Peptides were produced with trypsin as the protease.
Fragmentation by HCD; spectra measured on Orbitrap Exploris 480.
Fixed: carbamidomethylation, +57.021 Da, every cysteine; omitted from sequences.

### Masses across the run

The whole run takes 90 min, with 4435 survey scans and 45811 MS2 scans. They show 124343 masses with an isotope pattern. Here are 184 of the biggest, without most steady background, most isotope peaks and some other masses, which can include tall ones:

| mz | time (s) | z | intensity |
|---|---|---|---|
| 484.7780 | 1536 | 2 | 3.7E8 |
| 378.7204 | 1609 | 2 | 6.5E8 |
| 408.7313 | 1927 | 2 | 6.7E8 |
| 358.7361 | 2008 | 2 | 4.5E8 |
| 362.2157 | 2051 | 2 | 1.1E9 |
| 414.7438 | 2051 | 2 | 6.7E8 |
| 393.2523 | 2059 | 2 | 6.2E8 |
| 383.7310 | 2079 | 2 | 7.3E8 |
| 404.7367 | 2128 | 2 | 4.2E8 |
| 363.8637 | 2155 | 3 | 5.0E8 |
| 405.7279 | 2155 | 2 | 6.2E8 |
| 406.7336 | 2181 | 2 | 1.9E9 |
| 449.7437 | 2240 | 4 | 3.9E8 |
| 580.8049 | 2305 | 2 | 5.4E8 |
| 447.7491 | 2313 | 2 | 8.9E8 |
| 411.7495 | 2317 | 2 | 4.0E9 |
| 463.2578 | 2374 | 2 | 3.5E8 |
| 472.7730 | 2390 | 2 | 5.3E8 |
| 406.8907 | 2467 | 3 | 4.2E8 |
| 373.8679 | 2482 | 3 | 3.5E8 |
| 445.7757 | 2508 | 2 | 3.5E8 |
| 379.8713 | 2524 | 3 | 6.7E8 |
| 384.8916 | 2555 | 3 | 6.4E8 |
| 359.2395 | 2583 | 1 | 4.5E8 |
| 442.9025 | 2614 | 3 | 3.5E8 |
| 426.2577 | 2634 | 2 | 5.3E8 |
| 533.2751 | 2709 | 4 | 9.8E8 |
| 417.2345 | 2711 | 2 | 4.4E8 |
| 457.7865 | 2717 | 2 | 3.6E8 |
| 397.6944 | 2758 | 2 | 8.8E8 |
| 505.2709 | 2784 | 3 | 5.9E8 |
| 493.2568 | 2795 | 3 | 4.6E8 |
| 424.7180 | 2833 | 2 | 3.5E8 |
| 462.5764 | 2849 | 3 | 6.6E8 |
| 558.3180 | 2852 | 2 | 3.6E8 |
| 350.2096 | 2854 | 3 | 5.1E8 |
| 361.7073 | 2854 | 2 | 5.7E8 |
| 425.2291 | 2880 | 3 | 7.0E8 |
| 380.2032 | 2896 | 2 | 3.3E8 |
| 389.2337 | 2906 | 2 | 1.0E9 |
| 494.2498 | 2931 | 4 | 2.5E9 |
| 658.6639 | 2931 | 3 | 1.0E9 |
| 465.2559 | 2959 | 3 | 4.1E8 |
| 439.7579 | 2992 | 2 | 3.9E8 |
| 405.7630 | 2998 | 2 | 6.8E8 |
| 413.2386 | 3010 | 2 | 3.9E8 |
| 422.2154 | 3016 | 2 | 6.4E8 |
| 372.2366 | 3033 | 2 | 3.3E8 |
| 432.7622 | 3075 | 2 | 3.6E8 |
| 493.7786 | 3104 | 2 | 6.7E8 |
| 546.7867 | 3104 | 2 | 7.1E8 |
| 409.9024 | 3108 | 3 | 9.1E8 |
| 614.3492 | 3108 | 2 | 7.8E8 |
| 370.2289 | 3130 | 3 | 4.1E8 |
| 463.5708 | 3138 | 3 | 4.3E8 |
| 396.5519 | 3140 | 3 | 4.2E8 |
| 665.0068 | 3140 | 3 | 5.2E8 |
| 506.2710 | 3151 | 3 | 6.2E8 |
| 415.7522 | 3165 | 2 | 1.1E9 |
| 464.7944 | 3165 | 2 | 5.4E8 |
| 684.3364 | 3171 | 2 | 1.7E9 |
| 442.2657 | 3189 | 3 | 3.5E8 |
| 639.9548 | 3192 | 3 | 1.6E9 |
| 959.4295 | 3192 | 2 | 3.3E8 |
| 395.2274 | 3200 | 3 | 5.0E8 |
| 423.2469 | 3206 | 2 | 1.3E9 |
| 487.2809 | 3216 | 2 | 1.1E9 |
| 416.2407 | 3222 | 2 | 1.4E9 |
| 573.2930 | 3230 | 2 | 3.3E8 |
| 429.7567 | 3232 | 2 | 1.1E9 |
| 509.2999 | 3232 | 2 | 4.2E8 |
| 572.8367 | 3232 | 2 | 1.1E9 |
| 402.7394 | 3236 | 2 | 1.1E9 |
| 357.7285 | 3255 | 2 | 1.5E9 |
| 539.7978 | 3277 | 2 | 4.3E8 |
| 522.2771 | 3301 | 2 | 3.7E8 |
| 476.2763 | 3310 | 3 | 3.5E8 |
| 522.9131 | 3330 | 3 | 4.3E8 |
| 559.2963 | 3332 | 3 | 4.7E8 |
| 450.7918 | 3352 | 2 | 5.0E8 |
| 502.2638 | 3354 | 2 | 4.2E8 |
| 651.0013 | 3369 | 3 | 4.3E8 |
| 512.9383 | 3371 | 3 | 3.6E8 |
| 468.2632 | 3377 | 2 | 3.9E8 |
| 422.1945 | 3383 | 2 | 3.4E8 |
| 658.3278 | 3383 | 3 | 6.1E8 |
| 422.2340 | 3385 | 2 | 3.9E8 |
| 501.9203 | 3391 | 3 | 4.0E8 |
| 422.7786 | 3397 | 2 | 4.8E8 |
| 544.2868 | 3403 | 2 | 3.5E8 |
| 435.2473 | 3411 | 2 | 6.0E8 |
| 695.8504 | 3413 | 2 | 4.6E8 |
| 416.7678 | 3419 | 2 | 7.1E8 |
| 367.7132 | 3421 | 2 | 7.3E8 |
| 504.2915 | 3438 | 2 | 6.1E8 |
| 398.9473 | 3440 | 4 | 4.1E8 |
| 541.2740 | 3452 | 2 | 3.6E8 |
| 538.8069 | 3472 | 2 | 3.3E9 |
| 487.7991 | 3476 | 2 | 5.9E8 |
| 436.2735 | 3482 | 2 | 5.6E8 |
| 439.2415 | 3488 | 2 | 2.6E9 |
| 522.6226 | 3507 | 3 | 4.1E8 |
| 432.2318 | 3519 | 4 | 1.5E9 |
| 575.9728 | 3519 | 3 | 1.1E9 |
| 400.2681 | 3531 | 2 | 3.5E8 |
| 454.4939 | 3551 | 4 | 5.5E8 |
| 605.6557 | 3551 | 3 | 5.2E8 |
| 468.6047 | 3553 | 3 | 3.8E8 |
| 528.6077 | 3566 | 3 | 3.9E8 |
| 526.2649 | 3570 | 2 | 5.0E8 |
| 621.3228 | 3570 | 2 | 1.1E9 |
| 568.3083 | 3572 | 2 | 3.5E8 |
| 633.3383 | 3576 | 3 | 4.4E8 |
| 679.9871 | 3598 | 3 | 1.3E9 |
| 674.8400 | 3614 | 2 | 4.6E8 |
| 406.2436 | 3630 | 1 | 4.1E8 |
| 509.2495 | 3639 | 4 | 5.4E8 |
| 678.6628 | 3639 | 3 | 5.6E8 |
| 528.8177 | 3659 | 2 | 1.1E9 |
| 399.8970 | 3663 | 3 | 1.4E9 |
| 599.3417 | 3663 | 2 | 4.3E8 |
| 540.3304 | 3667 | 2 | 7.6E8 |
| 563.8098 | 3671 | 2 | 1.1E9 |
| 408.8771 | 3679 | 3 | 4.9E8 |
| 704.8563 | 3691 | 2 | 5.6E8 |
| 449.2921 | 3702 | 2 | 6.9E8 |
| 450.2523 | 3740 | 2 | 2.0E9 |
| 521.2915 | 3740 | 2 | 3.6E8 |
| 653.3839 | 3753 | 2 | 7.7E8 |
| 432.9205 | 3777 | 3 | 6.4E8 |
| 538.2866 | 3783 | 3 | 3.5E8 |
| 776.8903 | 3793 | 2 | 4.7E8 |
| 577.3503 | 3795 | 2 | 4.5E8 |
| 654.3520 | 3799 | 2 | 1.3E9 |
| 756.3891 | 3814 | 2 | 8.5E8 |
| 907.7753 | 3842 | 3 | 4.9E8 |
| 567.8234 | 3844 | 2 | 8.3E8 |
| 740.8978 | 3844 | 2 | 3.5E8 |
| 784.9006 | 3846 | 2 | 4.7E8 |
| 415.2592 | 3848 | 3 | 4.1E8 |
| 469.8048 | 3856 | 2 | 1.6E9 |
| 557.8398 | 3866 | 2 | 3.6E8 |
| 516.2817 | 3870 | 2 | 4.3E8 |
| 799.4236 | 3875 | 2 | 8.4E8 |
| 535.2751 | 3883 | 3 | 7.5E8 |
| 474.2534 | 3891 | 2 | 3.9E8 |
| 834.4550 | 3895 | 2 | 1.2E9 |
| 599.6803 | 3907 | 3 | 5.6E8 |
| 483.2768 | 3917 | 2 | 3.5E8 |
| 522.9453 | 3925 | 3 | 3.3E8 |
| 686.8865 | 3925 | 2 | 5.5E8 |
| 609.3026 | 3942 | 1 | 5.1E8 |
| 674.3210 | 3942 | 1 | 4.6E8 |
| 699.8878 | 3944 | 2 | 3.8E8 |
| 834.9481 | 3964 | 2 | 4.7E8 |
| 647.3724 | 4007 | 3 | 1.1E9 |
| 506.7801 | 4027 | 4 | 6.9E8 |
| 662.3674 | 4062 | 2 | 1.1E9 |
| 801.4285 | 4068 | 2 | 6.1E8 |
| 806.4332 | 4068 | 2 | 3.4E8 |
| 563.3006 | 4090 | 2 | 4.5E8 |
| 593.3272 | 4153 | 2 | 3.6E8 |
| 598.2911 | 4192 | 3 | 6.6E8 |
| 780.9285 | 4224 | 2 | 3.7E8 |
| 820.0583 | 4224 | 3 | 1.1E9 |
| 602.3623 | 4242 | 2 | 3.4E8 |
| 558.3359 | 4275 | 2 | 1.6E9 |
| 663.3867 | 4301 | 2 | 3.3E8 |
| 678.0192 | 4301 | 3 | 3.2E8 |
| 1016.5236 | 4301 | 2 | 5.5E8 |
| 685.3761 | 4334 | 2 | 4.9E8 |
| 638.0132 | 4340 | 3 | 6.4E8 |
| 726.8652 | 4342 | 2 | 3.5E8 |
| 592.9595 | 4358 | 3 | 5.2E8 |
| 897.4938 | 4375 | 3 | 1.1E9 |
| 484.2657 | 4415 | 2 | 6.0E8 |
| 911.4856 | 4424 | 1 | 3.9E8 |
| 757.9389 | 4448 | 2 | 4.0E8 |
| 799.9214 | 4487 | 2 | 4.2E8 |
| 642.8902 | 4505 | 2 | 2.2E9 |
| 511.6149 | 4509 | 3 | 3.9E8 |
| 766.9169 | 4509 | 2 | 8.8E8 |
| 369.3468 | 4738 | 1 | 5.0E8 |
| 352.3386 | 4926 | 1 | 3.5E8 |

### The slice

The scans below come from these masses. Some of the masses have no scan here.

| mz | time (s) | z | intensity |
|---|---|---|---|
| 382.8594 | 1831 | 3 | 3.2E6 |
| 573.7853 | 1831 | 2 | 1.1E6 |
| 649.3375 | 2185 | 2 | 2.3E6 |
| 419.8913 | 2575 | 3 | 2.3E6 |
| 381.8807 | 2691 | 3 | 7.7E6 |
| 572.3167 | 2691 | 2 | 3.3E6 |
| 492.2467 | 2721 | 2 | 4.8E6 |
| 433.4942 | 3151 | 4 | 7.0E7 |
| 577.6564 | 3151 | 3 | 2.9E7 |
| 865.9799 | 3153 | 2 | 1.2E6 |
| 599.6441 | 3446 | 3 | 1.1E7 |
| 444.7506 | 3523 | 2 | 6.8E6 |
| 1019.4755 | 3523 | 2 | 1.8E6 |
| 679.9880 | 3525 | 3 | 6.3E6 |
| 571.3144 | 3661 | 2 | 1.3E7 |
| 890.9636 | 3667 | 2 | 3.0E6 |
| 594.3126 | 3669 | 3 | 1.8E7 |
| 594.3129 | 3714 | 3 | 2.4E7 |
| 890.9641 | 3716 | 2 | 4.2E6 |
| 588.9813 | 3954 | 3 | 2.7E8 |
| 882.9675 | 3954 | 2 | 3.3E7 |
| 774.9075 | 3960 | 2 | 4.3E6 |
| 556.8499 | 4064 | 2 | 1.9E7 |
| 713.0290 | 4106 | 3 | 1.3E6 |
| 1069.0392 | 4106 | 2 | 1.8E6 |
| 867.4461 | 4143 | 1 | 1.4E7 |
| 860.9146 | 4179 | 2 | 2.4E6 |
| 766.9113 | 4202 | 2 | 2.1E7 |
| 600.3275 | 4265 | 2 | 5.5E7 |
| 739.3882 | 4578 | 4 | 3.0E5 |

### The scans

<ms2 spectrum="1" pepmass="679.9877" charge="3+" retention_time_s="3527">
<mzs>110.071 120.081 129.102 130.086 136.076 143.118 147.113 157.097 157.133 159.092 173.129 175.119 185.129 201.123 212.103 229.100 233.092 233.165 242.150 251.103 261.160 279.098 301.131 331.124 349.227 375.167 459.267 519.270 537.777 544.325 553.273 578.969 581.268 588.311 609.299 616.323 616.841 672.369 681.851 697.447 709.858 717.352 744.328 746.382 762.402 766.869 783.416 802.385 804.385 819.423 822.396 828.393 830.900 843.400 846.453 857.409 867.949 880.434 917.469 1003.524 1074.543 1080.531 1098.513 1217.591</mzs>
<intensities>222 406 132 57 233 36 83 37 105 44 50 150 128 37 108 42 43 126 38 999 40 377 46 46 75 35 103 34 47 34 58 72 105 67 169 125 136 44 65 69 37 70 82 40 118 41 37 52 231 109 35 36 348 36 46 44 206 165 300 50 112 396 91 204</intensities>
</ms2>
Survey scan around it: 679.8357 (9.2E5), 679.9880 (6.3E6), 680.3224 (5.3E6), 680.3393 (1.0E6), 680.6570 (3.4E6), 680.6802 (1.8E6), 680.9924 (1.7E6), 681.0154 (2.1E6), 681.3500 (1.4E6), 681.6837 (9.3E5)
What it could be:
* DYVGADSLHYLSEEGVQR: firm
Labelled peaks: 110.071 imm. H; 129.102 internal VG-CO; 136.076 imm. Y; 157.097 internal VG; 173.129 internal SL-CO; 175.119 y1; 201.123 internal SL; 251.103 a2; 279.098 b2; 301.131 internal HY; 331.124 internal GADS; 459.267 y4; 588.311 y5; 609.299 y10^2; 717.352 y6; 766.869 y13^2; 802.385 y14^2; 804.385 y7; 830.900 y15^2; 880.434 y16^2; 917.469 y8; 1080.531 y9; 1217.591 y10

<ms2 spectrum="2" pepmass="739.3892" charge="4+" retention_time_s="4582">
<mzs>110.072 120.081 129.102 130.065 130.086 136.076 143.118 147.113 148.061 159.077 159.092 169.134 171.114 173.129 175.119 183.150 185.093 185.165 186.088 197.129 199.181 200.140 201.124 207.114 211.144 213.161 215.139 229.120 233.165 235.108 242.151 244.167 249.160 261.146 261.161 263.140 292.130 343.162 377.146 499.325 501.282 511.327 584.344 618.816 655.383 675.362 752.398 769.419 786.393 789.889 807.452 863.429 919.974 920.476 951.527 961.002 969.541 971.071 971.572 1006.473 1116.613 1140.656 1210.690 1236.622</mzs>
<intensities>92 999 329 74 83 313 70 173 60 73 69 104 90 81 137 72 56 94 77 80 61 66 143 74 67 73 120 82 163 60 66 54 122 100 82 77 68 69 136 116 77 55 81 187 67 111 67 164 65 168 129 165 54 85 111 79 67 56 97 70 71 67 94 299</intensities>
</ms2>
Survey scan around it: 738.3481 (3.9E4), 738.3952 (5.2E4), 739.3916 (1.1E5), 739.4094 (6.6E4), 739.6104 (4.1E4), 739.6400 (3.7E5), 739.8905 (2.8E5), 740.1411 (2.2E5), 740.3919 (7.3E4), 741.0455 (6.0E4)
What it could be:
* KDQLVANLSFLFNDLPMMERFQAVK: good
Labelled peaks: 120.081 imm. F; 129.102 y1-H2O; 130.086 y1-NH3; 147.113 y1; 343.162 internal NDL; 377.146 internal FND; 584.344 b5; 618.816 y10^2; 655.383 b6; 675.362 y11^2; 752.398 b7-NH3; 769.419 b7; 789.889 y13^2; 863.429 y14^2; 919.974 y15^2; 920.476 y15^2 13C; 951.527 b9-H2O; 969.541 b9; 1116.613 b10; 1236.622 y10

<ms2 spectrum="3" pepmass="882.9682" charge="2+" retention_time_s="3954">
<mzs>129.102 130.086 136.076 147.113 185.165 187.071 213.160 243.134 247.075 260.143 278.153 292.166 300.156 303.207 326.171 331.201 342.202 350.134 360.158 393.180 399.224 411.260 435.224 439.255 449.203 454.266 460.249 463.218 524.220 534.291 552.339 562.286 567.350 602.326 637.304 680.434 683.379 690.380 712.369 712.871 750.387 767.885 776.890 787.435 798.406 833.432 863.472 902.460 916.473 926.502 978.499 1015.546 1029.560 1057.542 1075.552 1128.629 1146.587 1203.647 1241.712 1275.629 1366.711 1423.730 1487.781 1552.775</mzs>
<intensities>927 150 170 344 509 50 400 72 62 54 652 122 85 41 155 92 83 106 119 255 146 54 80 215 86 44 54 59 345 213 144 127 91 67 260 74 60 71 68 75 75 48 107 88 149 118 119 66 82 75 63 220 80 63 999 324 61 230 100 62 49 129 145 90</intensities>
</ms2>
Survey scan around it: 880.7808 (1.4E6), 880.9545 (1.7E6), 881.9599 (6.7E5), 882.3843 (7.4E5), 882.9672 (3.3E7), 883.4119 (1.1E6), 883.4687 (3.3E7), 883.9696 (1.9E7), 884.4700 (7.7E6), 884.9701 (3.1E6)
What it could be:
* VLEGYKPDLIIMDMK: firm
Labelled peaks: 129.102 y1-H2O; 130.086 y1-NH3; 136.076 imm. Y; 147.113 y1; 185.165 a2; 187.071 internal EG; 213.160 b2; 243.134 internal LE; 247.075 internal MD; 260.143 y2-H2O; 278.153 y2; 292.166 internal YK; 300.156 internal LEG; 326.171 internal PDL; 342.202 b3; 350.134 internal EGY; 360.158 internal IMD; 393.180 y3; 399.224 b4; 439.255 internal PDLI; 454.266 internal KPDL; 463.218 internal LEGY; 524.220 y4; 534.291 a5; 552.339 internal PDLII; 562.286 b5; 602.326 y10^2; 637.304 y5; 683.379 internal PDLIIM; 690.380 b6; 712.369 y12^2; 712.871 y12^2 13C; 750.387 y6; 767.885 y13-H2O^2; 776.890 y13^2; 787.435 b7; 833.432 y14^2; 863.472 y7; 902.460 b8; 978.499 y8; 1015.546 b9; 1057.542 y9-H2O; 1075.552 y9; 1128.629 b10; 1203.647 y10; 1241.712 b11; 1366.711 y11; 1423.730 y12; 1487.781 b13; 1552.775 y13

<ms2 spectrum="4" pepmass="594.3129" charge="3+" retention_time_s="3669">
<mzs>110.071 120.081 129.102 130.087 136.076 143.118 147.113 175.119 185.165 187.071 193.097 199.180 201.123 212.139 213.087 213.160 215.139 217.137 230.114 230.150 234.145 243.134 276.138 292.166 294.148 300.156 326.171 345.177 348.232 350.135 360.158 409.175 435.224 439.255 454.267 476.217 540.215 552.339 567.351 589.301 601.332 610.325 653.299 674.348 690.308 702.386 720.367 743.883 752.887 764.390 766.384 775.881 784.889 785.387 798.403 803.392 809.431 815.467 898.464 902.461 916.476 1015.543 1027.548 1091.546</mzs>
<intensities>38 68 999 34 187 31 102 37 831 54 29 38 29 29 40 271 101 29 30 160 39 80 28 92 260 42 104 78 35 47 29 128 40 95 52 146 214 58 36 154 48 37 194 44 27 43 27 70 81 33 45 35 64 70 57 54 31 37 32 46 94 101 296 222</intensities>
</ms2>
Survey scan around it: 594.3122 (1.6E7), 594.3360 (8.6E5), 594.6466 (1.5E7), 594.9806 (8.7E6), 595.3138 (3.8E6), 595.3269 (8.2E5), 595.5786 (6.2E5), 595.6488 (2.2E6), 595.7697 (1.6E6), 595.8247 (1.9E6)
Against scan 3, this peptide measures about 16.00 Da heavier. Recurring here: that scan's b2, b8, b9 and y1. Shifted by that mass: scan 3's y2 to 294.148, y3 to 409.175, y4 to 540.215, y5 to 653.299, y6 to 766.384.
What it could be:
* VLEGYKPDLIIMDM[+15.9949]K: firm
Labelled peaks: 129.102 y1-H2O; 130.087 y1-NH3; 136.076 imm. Y; 147.113 y1; 185.165 a2; 187.071 internal EG; 213.087 internal PD; 213.160 b2; 215.139 internal LE-CO; 230.150 y2-CH4SO; 243.134 internal LE; 276.138 y2-H2O; 292.166 internal YK; 294.148 y2; 300.156 internal LEG; 326.171 internal PDL; 345.177 y3-CH4SO; 350.135 internal EGY; 360.158 internal IMD; 409.175 y3; 439.255 internal PDLI; 454.267 internal KPDL; 476.217 y4-CH4SO; 540.215 y4; 552.339 internal PDLII; 589.301 y5-CH4SO; 610.325 y10^2; 653.299 y5; 702.386 y6-CH4SO; 720.367 y12^2; 752.887 y13-CH4SO^2; 766.384 y6; 775.881 y13-H2O^2; 784.889 y13^2; 785.387 y13^2 13C; 815.467 y7-CH4SO; 902.461 b8; 1015.543 b9; 1027.548 y9-CH4SO; 1091.546 y9

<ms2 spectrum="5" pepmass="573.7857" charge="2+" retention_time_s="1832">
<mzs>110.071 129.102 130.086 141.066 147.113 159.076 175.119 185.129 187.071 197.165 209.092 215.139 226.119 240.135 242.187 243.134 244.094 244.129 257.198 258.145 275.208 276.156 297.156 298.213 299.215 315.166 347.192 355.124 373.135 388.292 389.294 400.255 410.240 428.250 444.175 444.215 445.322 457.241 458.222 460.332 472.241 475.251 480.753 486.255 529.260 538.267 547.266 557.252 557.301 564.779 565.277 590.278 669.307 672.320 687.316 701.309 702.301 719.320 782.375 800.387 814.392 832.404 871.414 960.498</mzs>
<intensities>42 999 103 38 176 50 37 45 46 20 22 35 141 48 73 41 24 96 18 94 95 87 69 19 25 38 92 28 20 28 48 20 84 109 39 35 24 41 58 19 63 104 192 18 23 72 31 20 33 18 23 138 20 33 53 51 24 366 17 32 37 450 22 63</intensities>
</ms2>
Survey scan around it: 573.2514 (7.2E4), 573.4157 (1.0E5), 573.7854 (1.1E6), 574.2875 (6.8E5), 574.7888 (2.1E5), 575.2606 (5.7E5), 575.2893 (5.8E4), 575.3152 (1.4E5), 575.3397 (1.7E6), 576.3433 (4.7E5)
What it could be:
* ADKLEDQAEK: firm
Labelled peaks: 129.102 y1-H2O; 130.086 y1-NH3; 147.113 y1; 159.076 a2; 187.071 b2; 215.139 internal LE-CO; 242.187 internal KL; 243.134 internal LE; 244.094 internal DQ; 244.129 internal DK; 258.145 y2-H2O; 276.156 y2; 297.156 b3-H2O; 315.166 b3; 347.192 y3; 355.124 internal EDQ-H2O; 373.135 internal EDQ; 400.255 a4; 410.240 b4-H2O; 428.250 b4; 444.175 internal EDQA; 457.241 y4-H2O; 458.222 y4-NH3; 472.241 y8-NH3^2; 475.251 y4; 480.753 y8^2; 486.255 internal DKLE; 529.260 y9-H2O^2; 538.267 y9^2; 564.779 parent-H2O^2; 565.277 parent-NH3^2; 590.278 y5; 672.320 b6; 701.309 y6-H2O; 719.320 y6; 782.375 b7-H2O; 814.392 y7-H2O; 832.404 y7; 871.414 b8; 960.498 y8

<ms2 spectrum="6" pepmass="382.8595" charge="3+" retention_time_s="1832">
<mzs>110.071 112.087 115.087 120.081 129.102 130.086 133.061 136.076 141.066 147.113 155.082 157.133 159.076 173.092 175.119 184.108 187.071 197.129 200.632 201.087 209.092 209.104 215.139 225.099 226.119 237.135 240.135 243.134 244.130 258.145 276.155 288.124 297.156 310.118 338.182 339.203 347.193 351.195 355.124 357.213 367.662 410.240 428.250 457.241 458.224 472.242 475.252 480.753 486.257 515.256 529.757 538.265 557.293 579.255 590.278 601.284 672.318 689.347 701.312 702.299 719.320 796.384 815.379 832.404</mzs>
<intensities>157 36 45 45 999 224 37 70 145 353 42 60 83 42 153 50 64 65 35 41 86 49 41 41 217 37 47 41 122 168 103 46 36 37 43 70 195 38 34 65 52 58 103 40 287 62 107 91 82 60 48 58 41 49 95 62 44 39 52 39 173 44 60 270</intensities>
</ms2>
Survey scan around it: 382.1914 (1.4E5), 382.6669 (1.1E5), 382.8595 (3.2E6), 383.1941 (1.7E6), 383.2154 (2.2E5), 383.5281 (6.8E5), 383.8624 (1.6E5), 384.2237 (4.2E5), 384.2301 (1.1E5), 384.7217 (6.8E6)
The same neutral mass as scan 5, in a different charge state and at about the same time. Shared peaks include that scan's y2, y3, y4, y5, y6, y7, y8^2 and y9^2.
What it could be:
* ADKLEDQAEK: firm
Labelled peaks: 129.102 y1-H2O; 130.086 y1-NH3; 147.113 y1; 159.076 a2; 173.092 internal AE-CO; 187.071 b2; 201.087 internal AE; 215.139 internal LE-CO; 243.134 internal LE; 244.130 internal DK; 258.145 y2-H2O; 276.155 y2; 297.156 b3-H2O; 347.193 y3; 357.213 internal DKL; 410.240 b4-H2O; 428.250 b4; 457.241 y4-H2O; 458.224 y4-NH3; 472.242 y8-NH3^2; 475.252 y4; 480.753 y8^2; 486.257 internal DKLE; 529.757 y9-NH3^2; 538.265 y9^2; 557.293 b5; 590.278 y5; 672.318 b6; 701.312 y6-H2O; 702.299 y6-NH3; 719.320 y6; 815.379 y7-NH3; 832.404 y7

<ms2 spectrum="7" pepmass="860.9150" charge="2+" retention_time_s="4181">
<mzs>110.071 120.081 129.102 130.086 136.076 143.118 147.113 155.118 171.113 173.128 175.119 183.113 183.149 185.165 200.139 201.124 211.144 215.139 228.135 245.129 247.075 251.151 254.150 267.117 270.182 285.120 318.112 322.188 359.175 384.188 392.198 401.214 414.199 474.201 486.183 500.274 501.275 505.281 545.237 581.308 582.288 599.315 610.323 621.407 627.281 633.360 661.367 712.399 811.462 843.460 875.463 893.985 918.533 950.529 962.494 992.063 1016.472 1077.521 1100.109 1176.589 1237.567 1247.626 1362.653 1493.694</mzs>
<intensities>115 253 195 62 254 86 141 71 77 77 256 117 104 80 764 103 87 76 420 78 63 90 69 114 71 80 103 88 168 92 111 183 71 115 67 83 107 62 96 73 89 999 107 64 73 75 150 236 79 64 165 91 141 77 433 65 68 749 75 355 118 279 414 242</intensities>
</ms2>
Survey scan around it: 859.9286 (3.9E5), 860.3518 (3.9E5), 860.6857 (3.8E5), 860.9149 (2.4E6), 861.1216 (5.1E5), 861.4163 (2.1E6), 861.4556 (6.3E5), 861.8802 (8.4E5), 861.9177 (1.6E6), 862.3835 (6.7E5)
What it could be:
* NLMDAVDSYIPTPER: firm
Labelled peaks: 136.076 imm. Y; 143.118 internal AV-CO; 171.113 internal AV; 175.119 y1; 183.149 internal IP-CO; 200.139 a2; 211.144 internal IP; 228.135 b2; 247.075 internal MD; 318.112 internal MDA; 359.175 b3; 384.188 y3-NH3; 401.214 y3; 474.201 b4; 545.237 b5; 581.308 y5-H2O; 582.288 y5-NH3; 599.315 y5; 627.281 b6-NH3; 712.399 y6; 875.463 y7; 962.494 y8; 1077.521 y9; 1176.589 y10; 1247.626 y11; 1362.653 y12; 1493.694 y13

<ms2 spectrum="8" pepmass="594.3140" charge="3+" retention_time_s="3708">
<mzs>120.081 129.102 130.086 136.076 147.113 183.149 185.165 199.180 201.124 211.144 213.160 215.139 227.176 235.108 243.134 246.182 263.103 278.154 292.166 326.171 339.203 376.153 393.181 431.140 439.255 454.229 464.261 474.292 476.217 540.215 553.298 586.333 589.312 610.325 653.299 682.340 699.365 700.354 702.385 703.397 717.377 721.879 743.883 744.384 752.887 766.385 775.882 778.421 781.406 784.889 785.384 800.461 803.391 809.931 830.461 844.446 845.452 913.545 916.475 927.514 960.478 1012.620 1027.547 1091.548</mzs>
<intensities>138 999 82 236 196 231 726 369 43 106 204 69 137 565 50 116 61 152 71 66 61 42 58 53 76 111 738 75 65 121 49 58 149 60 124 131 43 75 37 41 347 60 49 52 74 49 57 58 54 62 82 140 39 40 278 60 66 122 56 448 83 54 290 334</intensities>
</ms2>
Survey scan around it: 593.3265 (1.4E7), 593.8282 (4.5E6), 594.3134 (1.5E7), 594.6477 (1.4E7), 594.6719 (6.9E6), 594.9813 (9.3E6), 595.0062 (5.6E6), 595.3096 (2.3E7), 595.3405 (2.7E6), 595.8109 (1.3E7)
The same precursor as scan 4. A modification may sit on another residue here, which would move the fragments between the two sites. The peaks in common include scan 4's b2, y1, y4, y5, y6, y9, y10^2 and y13^2.
What it could be:
* VLEGYKPDLIIM[+15.9949]DMK: firm
Labelled peaks: 129.102 y1-H2O; 130.086 y1-NH3; 136.076 imm. Y; 147.113 y1; 185.165 a2; 213.160 b2; 278.154 y2; 326.171 internal PDL; 376.153 y3-NH3; 393.181 y3; 439.255 internal PDLI; 476.217 y4-CH4SO; 540.215 y4; 610.325 y10^2; 653.299 y5; 702.385 y6-CH4SO; 743.883 b13-NH3^2; 744.384 b13-NH3^2 13C; 752.887 y13-CH4SO^2; 766.385 y6; 775.882 y13-H2O^2; 784.889 y13^2; 785.384 y13^2 13C; 1027.547 y9-CH4SO; 1091.548 y9
Probably co-isolated: DFPLQDVEVK, 2+, precursor 595.31. Ions: 246.182 y2; 263.103 b2; 474.292 y4; 717.377 y6; 830.461 y7; 927.514 y8

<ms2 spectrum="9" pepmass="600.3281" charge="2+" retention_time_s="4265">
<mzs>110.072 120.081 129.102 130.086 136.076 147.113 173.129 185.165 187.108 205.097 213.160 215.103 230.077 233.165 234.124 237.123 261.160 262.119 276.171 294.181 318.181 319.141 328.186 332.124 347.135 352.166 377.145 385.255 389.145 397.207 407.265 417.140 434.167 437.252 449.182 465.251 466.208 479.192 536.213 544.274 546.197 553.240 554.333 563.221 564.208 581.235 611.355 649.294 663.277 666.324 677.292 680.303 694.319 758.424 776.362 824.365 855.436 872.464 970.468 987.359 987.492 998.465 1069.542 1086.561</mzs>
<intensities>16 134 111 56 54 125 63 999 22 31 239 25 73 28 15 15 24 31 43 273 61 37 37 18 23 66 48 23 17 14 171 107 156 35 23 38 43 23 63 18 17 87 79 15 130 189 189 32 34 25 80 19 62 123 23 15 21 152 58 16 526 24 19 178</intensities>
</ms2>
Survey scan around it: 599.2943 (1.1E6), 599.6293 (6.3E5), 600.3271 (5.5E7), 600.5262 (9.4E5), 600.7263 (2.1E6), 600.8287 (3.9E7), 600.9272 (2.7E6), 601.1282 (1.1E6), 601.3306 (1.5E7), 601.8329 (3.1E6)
What it could be:
* IVDNFGFIFK: firm
Labelled peaks: 120.081 imm. F; 129.102 y1-H2O; 130.086 y1-NH3; 147.113 y1; 185.165 a2; 187.108 internal VD-CO; 205.097 internal FG; 213.160 b2; 215.103 internal VD; 230.077 internal DN; 233.165 internal FI-CO; 234.124 internal NF-CO; 261.160 internal FI; 262.119 internal NF; 276.171 y2-H2O; 294.181 y2; 318.181 internal GFI; 319.141 internal NFG; 328.186 b3; 352.166 internal FGF; 377.145 internal DNF; 407.265 y3; 434.167 internal DNFG; 465.251 internal FGFI; 466.208 internal NFGF; 554.333 y4; 611.355 y5; 758.424 y6; 776.362 b7-NH3; 855.436 y7-NH3; 872.464 y7; 970.468 y8-NH3; 987.492 y8; 1069.542 y9-NH3; 1086.561 y9

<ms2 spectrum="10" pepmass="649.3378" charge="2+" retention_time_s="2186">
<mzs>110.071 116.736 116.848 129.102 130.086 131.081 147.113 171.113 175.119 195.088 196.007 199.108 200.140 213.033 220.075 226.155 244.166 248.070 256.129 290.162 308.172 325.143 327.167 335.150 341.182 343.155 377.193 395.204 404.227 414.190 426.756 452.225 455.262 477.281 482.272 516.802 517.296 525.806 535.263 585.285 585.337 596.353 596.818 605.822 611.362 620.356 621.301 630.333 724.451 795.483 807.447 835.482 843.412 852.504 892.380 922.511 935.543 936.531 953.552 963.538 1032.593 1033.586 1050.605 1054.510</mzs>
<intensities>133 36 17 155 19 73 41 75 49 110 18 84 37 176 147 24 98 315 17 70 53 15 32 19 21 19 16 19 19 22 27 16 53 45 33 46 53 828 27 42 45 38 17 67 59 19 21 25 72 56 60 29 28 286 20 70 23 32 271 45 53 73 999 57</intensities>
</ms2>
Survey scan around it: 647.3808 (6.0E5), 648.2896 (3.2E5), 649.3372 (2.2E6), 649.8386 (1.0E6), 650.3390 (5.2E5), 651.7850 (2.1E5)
What it could be:
* SCPTGAIRPNPK: firm
Labelled peaks: 129.102 y1-H2O; 130.086 y1-NH3; 147.113 y1; 171.113 internal PT-CO; 199.108 internal PT; 220.075 a2; 226.155 y2-H2O; 244.166 y2; 248.070 b2; 256.129 internal PTG; 327.167 internal PTGA; 341.182 y3-NH3; 426.756 y8^2; 455.262 y4; 477.281 y9^2; 516.802 y10-H2O^2; 517.296 y10-NH3^2; 525.806 y10^2; 596.353 internal PTGAIR; 596.818 y11-H2O^2; 605.822 y11^2; 611.362 y5; 724.451 y6; 795.483 y7; 835.482 y8-NH3; 843.412 b8; 852.504 y8; 935.543 y9-H2O; 936.531 y9-NH3; 953.552 y9; 1032.593 y10-H2O; 1033.586 y10-NH3; 1050.605 y10; 1054.510 b10

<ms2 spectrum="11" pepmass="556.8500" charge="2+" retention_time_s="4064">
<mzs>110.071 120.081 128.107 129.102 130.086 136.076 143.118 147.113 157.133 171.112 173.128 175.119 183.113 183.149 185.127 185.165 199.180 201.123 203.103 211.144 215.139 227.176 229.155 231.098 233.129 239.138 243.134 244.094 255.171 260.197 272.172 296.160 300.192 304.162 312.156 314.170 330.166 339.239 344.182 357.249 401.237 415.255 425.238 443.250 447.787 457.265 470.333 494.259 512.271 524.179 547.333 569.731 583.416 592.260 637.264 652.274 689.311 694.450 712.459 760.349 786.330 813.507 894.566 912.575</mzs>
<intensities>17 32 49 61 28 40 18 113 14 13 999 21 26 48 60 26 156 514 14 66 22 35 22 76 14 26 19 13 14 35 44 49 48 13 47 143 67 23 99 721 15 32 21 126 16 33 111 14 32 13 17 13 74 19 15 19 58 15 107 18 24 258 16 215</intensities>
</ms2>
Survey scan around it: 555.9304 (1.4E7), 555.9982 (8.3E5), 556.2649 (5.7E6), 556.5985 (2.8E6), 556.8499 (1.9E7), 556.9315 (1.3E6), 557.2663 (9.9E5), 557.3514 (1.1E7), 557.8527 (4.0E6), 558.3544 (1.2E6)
What it could be:
* SIVTEIIPLK: firm
Labelled peaks: 129.102 y1-H2O; 130.086 y1-NH3; 147.113 y1; 173.128 a2; 183.113 b2-H2O; 183.149 internal IP-CO; 199.180 internal II-CO; 201.123 b2; 203.103 internal TE-CO; 211.144 internal IP; 215.139 internal EI-CO; 227.176 internal II; 231.098 internal TE; 243.134 internal EI; 260.197 y2; 300.192 b3; 312.156 internal VTE-H2O; 330.166 internal VTE; 339.239 y3-H2O; 344.182 internal TEI; 357.249 y3; 401.237 b4; 443.250 internal IVTE; 447.787 y8-H2O^2; 457.265 internal TEII; 470.333 y4; 512.271 b5-H2O; 583.416 y5; 694.450 y6-H2O; 712.459 y6; 813.507 y7; 894.566 y8-H2O; 912.575 y8

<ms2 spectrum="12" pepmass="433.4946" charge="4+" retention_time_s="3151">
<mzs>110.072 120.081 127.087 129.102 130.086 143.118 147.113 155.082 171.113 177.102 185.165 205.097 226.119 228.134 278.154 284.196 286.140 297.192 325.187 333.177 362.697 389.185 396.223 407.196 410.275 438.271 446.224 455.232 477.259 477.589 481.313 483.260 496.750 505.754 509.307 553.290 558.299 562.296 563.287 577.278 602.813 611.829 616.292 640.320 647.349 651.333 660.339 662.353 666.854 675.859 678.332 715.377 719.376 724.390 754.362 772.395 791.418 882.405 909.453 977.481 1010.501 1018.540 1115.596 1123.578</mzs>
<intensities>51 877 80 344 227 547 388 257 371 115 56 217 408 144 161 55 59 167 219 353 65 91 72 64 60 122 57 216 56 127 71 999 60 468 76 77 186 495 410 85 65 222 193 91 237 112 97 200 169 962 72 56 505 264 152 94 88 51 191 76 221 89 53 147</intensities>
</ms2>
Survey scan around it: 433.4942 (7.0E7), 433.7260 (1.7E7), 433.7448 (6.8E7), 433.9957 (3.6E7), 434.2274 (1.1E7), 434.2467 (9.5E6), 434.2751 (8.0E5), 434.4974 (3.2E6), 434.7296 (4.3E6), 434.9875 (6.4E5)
What it could be:
* IGLPGAVLTHRPADGEK: firm
Labelled peaks: 110.072 imm. H; 127.087 internal PG-CO; 129.102 y1-H2O; 130.086 y1-NH3; 143.118 a2; 147.113 y1; 155.082 internal PG; 171.113 b2; 226.119 internal PGA; 228.134 internal GAV; 284.196 b3; 325.187 internal GLPG; 333.177 y3; 362.697 y14^4; 410.275 a5; 438.271 b5; 446.224 y8-H2O^2; 455.232 y8^2; 481.313 a6; 483.260 y14^3; 496.750 y9-H2O^2; 505.754 y9^2; 509.307 b6; 553.290 y10-H2O^2; 562.296 y10^2; 611.829 y11^2; 616.292 y6; 647.349 y12^2; 666.854 y13-H2O^2; 675.859 y13^2; 715.377 y14-H2O^2; 724.390 y14^2; 772.395 y7; 909.453 y8; 1010.501 y9; 1123.578 y10

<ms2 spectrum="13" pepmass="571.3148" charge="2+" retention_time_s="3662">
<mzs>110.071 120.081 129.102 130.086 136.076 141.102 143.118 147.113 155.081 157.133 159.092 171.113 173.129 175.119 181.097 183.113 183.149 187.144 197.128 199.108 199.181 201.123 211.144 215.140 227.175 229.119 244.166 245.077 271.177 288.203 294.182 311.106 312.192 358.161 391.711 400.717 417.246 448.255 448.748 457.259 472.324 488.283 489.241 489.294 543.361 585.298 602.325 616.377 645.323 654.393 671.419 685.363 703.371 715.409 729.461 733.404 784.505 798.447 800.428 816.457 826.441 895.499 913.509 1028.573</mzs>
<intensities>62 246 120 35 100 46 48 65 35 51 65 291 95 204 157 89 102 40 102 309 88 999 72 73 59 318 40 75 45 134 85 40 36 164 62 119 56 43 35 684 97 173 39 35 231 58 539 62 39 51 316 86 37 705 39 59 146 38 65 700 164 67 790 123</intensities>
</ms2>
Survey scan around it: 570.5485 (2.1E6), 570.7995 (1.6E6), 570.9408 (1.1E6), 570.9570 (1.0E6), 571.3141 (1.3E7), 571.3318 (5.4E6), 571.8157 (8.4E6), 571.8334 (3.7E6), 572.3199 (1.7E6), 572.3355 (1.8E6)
What it could be:
* DLPTLNAERL: firm
Labelled peaks: 171.113 internal PT-CO; 181.097 internal PT-H2O; 183.149 internal LP-CO; 187.144 internal TL-CO; 197.128 internal TL-H2O; 199.108 internal PT; 201.123 a2; 211.144 internal LP; 215.140 internal TL; 229.119 b2; 271.177 y2-NH3; 288.203 y2; 294.182 internal LPT-H2O; 312.192 internal LPT; 417.246 y3; 448.255 y8-H2O^2; 448.748 y8-NH3^2; 457.259 y8^2; 488.283 y4; 585.298 y5-NH3; 602.325 y5; 715.409 y6; 798.447 y7-H2O; 816.457 y7; 895.499 y8-H2O; 913.509 y8

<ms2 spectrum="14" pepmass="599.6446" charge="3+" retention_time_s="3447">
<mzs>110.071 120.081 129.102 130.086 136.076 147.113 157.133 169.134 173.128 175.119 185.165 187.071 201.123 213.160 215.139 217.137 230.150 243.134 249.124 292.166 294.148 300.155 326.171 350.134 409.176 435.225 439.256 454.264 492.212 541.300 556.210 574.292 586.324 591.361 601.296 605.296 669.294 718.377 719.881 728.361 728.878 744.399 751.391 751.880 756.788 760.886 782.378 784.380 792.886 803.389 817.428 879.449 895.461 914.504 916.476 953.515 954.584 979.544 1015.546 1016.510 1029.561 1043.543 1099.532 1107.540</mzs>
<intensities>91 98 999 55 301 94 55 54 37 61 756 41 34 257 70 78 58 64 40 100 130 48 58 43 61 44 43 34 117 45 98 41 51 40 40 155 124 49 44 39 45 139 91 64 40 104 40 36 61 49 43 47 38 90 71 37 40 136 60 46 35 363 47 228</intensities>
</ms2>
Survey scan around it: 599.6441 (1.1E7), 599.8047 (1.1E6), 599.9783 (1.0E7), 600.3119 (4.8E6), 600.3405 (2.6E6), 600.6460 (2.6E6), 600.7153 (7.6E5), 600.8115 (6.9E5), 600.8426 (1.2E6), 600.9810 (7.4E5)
Against scan 8, this peptide measures about 15.99 Da heavier. The peaks in common include that scan's b2 and y1. Moved by the same mass: scan 8's y2 to 294.148, y3 to 409.176, y4 to 556.210, y5 to 669.294, y6 to 782.378.
What it could be:
* VLEGYKPDLIIM[+15.9949]DM[+15.9949]K: firm
Labelled peaks: 129.102 y1-H2O; 130.086 y1-NH3; 136.076 imm. Y; 147.113 y1; 185.165 a2; 213.160 b2; 230.150 y2-CH4SO; 294.148 y2; 300.155 internal LEG; 326.171 internal PDL; 350.134 internal EGY; 409.176 y3; 439.256 internal PDLI; 454.264 internal KPDL; 492.212 y4-CH4SO; 556.210 y4; 605.296 y5-CH4SO; 669.294 y5; 718.377 y6-CH4SO; 728.361 y12^2; 760.886 y13-CH4SO^2; 782.378 y6; 784.380 y13-NH3^2; 792.886 y13^2; 895.461 y7; 1015.546 b9; 1043.543 y9-CH4SO; 1107.540 y9

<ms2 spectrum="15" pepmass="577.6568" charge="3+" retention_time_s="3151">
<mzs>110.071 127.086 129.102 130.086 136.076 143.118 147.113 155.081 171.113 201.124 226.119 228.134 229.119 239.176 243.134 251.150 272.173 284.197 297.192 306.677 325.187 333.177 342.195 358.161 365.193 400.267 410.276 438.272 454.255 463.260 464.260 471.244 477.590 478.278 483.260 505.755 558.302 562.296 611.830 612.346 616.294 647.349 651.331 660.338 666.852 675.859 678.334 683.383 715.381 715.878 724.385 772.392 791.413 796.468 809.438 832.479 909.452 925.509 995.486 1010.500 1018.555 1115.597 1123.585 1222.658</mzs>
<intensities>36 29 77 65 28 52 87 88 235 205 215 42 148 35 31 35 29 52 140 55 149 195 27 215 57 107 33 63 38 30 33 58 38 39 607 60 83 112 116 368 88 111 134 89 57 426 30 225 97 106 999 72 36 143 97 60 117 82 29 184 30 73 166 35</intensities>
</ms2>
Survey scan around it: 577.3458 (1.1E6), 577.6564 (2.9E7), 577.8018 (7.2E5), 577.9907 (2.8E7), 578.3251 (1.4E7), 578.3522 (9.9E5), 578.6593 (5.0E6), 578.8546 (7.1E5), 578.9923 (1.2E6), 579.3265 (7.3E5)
The same neutral mass as scan 12, in a different charge state and at about the same time. Recurring here: that scan's y9^2, y10, y10^2, y11^2, y12^2, y13^2, y14^2 and y14^3.
What it could be:
* IGLPGAVLTHRPADGEK: firm
Labelled peaks: 110.071 imm. H; 127.086 internal PG-CO; 129.102 y1-H2O; 130.086 y1-NH3; 143.118 a2; 147.113 y1; 155.081 internal PG; 171.113 b2; 226.119 internal PGA; 228.134 internal GAV; 284.197 b3; 325.187 internal GLPG; 333.177 y3; 410.276 a5; 438.272 b5; 483.260 y14^3; 505.755 y9^2; 562.296 y10^2; 611.830 y11^2; 616.294 y6; 647.349 y12^2; 666.852 y13-H2O^2; 675.859 y13^2; 715.381 y14-H2O^2; 715.878 y14-NH3^2; 724.385 y14^2; 772.392 y7; 809.438 y16^2; 909.452 y8; 1010.500 y9; 1123.585 y10; 1222.658 y11

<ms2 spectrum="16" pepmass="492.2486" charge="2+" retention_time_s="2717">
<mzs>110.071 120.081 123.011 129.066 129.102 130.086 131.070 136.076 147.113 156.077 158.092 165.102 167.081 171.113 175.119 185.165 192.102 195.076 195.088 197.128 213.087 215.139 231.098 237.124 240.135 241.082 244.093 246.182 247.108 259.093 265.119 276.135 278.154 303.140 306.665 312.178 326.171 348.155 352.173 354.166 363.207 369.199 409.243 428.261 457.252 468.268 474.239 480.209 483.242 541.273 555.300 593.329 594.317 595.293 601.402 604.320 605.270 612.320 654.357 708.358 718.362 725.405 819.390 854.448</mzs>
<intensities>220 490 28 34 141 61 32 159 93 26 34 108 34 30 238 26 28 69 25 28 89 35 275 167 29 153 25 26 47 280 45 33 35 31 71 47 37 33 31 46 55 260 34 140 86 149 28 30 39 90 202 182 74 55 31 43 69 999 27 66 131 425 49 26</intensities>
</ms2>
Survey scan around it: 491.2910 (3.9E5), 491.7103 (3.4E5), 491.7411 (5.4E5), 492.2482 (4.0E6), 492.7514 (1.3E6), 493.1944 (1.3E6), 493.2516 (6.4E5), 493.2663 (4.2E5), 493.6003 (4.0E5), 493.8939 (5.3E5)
What it could be:
* FQDPSYVK: good
Labelled peaks: 120.081 imm. F; 129.102 y1-H2O; 130.086 y1-NH3; 136.076 imm. Y; 147.113 y1; 246.182 y2; 276.135 b2; 409.243 y3; 483.242 parent-H2O^2; 593.329 y5; 708.358 y6; 819.390 y7-NH3

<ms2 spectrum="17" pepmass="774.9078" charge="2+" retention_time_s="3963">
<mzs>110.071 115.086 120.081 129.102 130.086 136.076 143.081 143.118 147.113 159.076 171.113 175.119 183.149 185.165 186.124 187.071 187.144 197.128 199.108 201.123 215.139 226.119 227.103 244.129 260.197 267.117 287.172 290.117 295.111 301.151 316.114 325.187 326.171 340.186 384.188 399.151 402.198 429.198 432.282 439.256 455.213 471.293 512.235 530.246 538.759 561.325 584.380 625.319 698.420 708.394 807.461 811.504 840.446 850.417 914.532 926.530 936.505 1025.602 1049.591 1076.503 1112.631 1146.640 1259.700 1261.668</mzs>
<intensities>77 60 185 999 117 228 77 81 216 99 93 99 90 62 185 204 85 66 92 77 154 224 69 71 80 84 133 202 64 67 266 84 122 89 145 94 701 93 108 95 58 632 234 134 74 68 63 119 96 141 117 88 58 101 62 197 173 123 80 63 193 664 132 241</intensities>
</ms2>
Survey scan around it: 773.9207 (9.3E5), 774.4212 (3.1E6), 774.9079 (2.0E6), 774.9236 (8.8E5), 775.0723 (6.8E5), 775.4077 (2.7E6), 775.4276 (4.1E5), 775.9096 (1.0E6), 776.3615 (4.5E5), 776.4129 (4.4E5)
What it could be:
* AAM[+15.9949]FSVDINLPQVK: firm
Labelled peaks: 115.086 a2; 120.081 imm. F; 129.102 y1-H2O; 130.086 y1-NH3; 143.081 b2; 147.113 y1; 226.119 b3-CH4SO; 290.117 b3; 325.187 internal NLP; 471.293 y4; 584.380 y5; 698.420 y6; 811.504 y7; 926.530 y8; 1025.602 y9; 1112.631 y10; 1259.700 y11

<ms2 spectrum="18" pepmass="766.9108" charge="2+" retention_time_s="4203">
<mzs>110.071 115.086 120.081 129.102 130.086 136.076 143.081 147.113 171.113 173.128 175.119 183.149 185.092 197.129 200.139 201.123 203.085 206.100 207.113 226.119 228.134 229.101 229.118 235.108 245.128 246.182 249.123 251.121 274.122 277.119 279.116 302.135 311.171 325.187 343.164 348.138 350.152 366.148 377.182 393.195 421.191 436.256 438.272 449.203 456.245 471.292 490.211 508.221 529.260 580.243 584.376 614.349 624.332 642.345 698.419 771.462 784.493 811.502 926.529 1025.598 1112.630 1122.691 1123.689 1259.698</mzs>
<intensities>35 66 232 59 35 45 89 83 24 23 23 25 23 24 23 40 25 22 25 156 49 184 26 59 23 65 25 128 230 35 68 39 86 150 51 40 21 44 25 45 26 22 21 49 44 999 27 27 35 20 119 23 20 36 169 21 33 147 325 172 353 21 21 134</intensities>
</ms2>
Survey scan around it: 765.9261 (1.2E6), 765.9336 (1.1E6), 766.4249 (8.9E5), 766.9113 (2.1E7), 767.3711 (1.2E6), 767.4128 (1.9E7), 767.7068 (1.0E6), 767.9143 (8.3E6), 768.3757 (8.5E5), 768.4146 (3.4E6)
Relative to scan 17, this peptide measures about 15.99 Da lighter. The peaks in common include that scan's y4, y5, y6, y7, y8, y9, y10 and y11. Moved by the same mass: that scan's b3 to 274.122.
What it could be:
* AAMFSVDINLPQVK: firm
Labelled peaks: 115.086 a2; 120.081 imm. F; 129.102 y1-H2O; 130.086 y1-NH3; 143.081 b2; 147.113 y1; 200.139 internal IN-CO; 201.123 internal DI-CO; 203.085 internal AM; 207.113 internal FS-CO; 226.119 internal PQ; 228.134 internal IN; 229.118 internal DI; 235.108 internal FS; 246.182 y2; 251.121 internal MF-CO; 274.122 b3; 279.116 internal MF; 302.135 internal SVD; 325.187 internal NLP; 348.138 internal MFS-H2O; 350.152 internal AMF; 366.148 internal MFS; 393.195 a4; 421.191 b4; 438.272 internal INLP; 449.203 internal FSVD; 456.245 internal DINL; 471.292 y4; 490.211 b5-H2O; 508.221 b5; 584.376 y5; 698.419 y6; 811.502 y7; 926.529 y8; 1025.598 y9; 1112.630 y10; 1259.698 y11

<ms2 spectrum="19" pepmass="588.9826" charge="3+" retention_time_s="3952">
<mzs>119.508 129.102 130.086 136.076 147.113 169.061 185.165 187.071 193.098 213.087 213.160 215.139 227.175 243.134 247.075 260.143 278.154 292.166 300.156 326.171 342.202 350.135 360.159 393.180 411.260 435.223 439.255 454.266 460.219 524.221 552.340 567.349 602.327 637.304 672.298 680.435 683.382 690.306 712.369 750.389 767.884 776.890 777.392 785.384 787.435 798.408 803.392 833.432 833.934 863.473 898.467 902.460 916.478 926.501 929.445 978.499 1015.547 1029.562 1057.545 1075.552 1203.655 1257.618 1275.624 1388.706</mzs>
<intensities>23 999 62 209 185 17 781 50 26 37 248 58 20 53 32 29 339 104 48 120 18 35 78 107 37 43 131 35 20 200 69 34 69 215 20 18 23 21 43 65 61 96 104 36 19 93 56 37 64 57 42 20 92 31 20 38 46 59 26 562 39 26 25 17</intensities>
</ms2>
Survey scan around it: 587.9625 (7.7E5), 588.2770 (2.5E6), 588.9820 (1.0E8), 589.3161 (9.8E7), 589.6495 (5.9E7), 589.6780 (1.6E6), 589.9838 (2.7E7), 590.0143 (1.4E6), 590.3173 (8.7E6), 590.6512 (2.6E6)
The same neutral mass as scan 3, in a different charge state and at about the same time. Shared peaks include scan 3's y7, y8, y9, y10, y10^2, y12^2, y13^2 and y14^2.
What it could be:
* VLEGYKPDLIIMDMK: firm
Labelled peaks: 129.102 y1-H2O; 130.086 y1-NH3; 136.076 imm. Y; 147.113 y1; 169.061 internal EG-H2O; 185.165 a2; 187.071 internal EG; 213.087 internal PD; 213.160 b2; 215.139 internal LE-CO; 227.175 internal LI; 243.134 internal LE; 247.075 internal MD; 260.143 y2-H2O; 278.154 y2; 292.166 internal YK; 300.156 internal LEG; 326.171 internal PDL; 342.202 b3; 350.135 internal EGY; 360.159 internal IMD; 393.180 y3; 439.255 internal PDLI; 454.266 internal KPDL; 524.221 y4; 552.340 internal PDLII; 602.327 y10^2; 637.304 y5; 683.382 internal PDLIIM; 712.369 y12^2; 750.389 y6; 767.884 y13-H2O^2; 776.890 y13^2; 777.392 y13^2 13C; 787.435 b7; 833.432 y14^2; 833.934 y14^2 13C; 863.473 y7; 902.460 b8; 978.499 y8; 1015.547 b9; 1057.545 y9-H2O; 1075.552 y9; 1203.655 y10

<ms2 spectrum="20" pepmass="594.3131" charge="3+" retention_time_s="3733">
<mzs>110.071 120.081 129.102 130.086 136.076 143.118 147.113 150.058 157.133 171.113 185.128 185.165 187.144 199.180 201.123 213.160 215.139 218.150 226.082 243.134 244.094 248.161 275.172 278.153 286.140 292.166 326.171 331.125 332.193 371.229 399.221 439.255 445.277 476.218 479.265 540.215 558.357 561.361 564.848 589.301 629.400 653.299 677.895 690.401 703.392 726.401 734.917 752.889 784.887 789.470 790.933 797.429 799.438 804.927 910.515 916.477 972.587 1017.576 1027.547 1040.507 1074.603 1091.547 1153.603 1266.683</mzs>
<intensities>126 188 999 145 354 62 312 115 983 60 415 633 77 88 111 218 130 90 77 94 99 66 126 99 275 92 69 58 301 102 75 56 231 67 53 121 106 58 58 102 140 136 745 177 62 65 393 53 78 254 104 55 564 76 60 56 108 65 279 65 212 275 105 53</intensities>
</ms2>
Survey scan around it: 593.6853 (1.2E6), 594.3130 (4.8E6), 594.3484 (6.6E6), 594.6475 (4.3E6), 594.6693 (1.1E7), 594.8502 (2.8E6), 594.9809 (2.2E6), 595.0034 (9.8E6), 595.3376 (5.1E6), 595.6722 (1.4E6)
Same precursor as scan 4. A modification may sit on another residue here, which would move the fragments between the two sites. Shared peaks include that scan's b2, y1, y4, y5, y9 and y13^2.
What it could be:
* VLEGYKPDLIIM[+15.9949]DMK: good
Labelled peaks: 129.102 y1-H2O; 130.086 y1-NH3; 136.076 imm. Y; 147.113 y1; 185.165 a2; 213.160 b2; 278.153 y2; 326.171 internal PDL; 371.229 a4; 399.221 b4; 439.255 internal PDLI; 476.218 y4-CH4SO; 540.215 y4; 589.301 y5-CH4SO; 653.299 y5; 752.889 y13-CH4SO^2; 784.887 y13^2; 1027.547 y9-CH4SO; 1091.547 y9
Probably co-isolated: ALENPERPFVAIIGGAK, 3+, precursor 594.67. Ions: 185.128 b2; 218.150 y2; 275.172 y3; 332.193 y4; 445.277 y5; 558.357 y6; 629.400 y7; 972.587 y10; 1153.603 b10

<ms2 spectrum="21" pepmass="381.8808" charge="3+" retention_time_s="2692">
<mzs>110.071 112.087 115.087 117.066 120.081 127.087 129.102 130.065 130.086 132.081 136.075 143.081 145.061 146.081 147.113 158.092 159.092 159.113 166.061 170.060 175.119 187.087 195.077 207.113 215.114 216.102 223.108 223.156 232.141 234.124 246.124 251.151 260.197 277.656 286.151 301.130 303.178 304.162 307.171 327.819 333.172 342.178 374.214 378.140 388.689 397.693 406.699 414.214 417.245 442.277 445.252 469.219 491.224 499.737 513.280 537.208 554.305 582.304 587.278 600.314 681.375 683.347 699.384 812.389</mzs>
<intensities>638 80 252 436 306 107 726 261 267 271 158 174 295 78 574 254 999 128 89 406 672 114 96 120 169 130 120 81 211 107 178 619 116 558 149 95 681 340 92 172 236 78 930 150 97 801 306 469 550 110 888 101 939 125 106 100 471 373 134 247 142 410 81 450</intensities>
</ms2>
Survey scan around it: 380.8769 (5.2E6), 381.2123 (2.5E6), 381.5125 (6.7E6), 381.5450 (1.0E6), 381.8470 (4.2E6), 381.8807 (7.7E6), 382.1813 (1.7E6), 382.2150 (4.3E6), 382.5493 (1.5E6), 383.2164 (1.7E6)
What it could be:
* LHYVSVAAAGR: firm
Labelled peaks: 110.071 imm. H; 112.087 imm. R-NH3; 136.075 imm. Y; 158.092 y1-NH3; 175.119 y1; 215.114 y2-NH3; 223.156 a2; 232.141 y2; 251.151 b2; 286.151 y3-NH3; 303.178 y3; 307.171 y7-H2O^2; 374.214 y4; 414.214 b3; 445.252 y5; 513.280 b4; 582.304 b5-H2O; 600.314 b5; 681.375 b6-H2O; 699.384 b6
Probably co-isolated: GSWEEHLER, 3+, precursor 381.51. Ions: 145.061 b2; 304.162 y2; 417.245 y3; 554.305 y4; 683.347 y5; 812.389 y6

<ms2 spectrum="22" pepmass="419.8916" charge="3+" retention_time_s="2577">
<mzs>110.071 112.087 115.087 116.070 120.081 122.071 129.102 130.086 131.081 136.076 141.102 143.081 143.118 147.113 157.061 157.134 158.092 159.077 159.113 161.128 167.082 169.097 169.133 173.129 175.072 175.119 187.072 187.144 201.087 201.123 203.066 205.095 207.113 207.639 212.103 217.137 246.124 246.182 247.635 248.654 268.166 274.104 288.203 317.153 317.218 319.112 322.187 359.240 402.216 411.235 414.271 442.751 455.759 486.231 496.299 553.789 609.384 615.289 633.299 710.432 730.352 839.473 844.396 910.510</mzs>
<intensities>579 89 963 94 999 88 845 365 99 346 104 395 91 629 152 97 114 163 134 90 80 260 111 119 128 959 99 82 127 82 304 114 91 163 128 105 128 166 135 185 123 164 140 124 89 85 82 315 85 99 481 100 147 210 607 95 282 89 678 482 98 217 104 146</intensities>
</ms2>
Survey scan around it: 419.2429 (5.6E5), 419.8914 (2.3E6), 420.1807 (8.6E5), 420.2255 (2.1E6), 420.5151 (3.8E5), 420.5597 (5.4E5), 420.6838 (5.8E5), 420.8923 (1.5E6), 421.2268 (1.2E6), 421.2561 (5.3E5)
What it could be:
* FDRVDPNPAVK: firm
Labelled peaks: 112.087 imm. R-NH3; 120.081 imm. F; 129.102 y1-H2O; 130.086 y1-NH3; 147.113 y1; 159.113 y3^2; 207.639 y4^2; 246.182 y2; 268.166 internal PAV; 317.153 b5^2; 317.218 y3; 414.271 y4; 486.231 internal DRVD; 615.289 b5-H2O; 633.299 b5; 730.352 b6; 844.396 b7

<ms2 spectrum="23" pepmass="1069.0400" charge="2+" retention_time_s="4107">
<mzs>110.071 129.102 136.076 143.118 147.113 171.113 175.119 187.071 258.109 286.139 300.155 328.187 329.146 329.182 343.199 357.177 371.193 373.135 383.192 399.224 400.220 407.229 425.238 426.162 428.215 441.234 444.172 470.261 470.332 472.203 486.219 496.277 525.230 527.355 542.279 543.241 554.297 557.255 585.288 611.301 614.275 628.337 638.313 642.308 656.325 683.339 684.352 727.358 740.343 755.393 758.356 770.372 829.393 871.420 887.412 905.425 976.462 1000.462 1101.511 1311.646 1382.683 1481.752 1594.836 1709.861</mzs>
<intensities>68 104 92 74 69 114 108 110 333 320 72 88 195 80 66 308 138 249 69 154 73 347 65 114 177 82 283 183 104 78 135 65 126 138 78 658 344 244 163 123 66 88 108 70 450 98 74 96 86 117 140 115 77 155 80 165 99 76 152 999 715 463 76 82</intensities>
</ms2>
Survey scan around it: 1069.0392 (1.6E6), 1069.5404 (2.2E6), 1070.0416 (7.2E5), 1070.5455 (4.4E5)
What it could be:
* VADAADIVAPITETSEFPYK: firm
Labelled peaks: 129.102 y1-H2O; 136.076 imm. Y; 143.118 a2; 147.113 y1; 171.113 b2; 187.071 internal AD; 258.109 internal ADA; 286.139 b3; 300.155 internal ADI; 328.187 internal DIV; 329.146 internal ADAA; 329.182 a4; 357.177 b4; 371.193 internal AADI; 373.135 internal DAAD; 399.224 internal ADIV; 400.220 a5; 407.229 y3; 428.215 b5; 441.234 internal PITE; 525.230 b6-H2O; 542.279 internal PITET; 543.241 b6; 554.297 y4; 638.313 b7-H2O; 656.325 b7; 683.339 y5; 755.393 b8; 770.372 y6; 871.420 y7; 1000.462 y8; 1101.511 y9; 1311.646 y11; 1382.683 y12; 1481.752 y13; 1594.836 y14; 1709.861 y15

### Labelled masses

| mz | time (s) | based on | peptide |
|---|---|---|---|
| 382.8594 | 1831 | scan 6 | ADKLEDQAEK |
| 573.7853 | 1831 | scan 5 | ADKLEDQAEK |
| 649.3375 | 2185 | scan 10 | SCPTGAIRPNPK |
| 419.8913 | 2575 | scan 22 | FDRVDPNPAVK |
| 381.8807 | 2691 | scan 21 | LHYVSVAAAGR |
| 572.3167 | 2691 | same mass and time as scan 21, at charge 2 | LHYVSVAAAGR |
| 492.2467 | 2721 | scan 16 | FQDPSYVK |
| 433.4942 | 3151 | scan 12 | IGLPGAVLTHRPADGEK |
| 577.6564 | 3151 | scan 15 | IGLPGAVLTHRPADGEK |
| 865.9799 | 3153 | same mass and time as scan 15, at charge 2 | IGLPGAVLTHRPADGEK |
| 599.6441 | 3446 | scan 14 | VLEGYKPDLIIM[+15.9949]DM[+15.9949]K |
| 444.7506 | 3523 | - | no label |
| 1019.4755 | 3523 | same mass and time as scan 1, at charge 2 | DYVGADSLHYLSEEGVQR |
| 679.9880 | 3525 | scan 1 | DYVGADSLHYLSEEGVQR |
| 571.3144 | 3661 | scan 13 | DLPTLNAERL |
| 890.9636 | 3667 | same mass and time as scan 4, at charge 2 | VLEGYKPDLIIMDM[+15.9949]K |
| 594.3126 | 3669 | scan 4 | VLEGYKPDLIIMDM[+15.9949]K |
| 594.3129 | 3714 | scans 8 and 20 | VLEGYKPDLIIM[+15.9949]DMK |
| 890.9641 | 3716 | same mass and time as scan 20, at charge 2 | VLEGYKPDLIIM[+15.9949]DMK |
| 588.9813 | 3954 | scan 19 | VLEGYKPDLIIMDMK |
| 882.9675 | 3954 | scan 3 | VLEGYKPDLIIMDMK |
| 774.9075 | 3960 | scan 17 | AAM[+15.9949]FSVDINLPQVK |
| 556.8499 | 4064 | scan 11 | SIVTEIIPLK |
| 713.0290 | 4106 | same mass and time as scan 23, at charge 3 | VADAADIVAPITETSEFPYK |
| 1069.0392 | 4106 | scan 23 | VADAADIVAPITETSEFPYK |
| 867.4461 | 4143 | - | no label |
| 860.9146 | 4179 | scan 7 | NLMDAVDSYIPTPER |
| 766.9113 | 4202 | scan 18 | AAMFSVDINLPQVK |
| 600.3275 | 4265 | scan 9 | IVDNFGFIFK |
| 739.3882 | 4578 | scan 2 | KDQLVANLSFLFNDLPMMERFQAVK |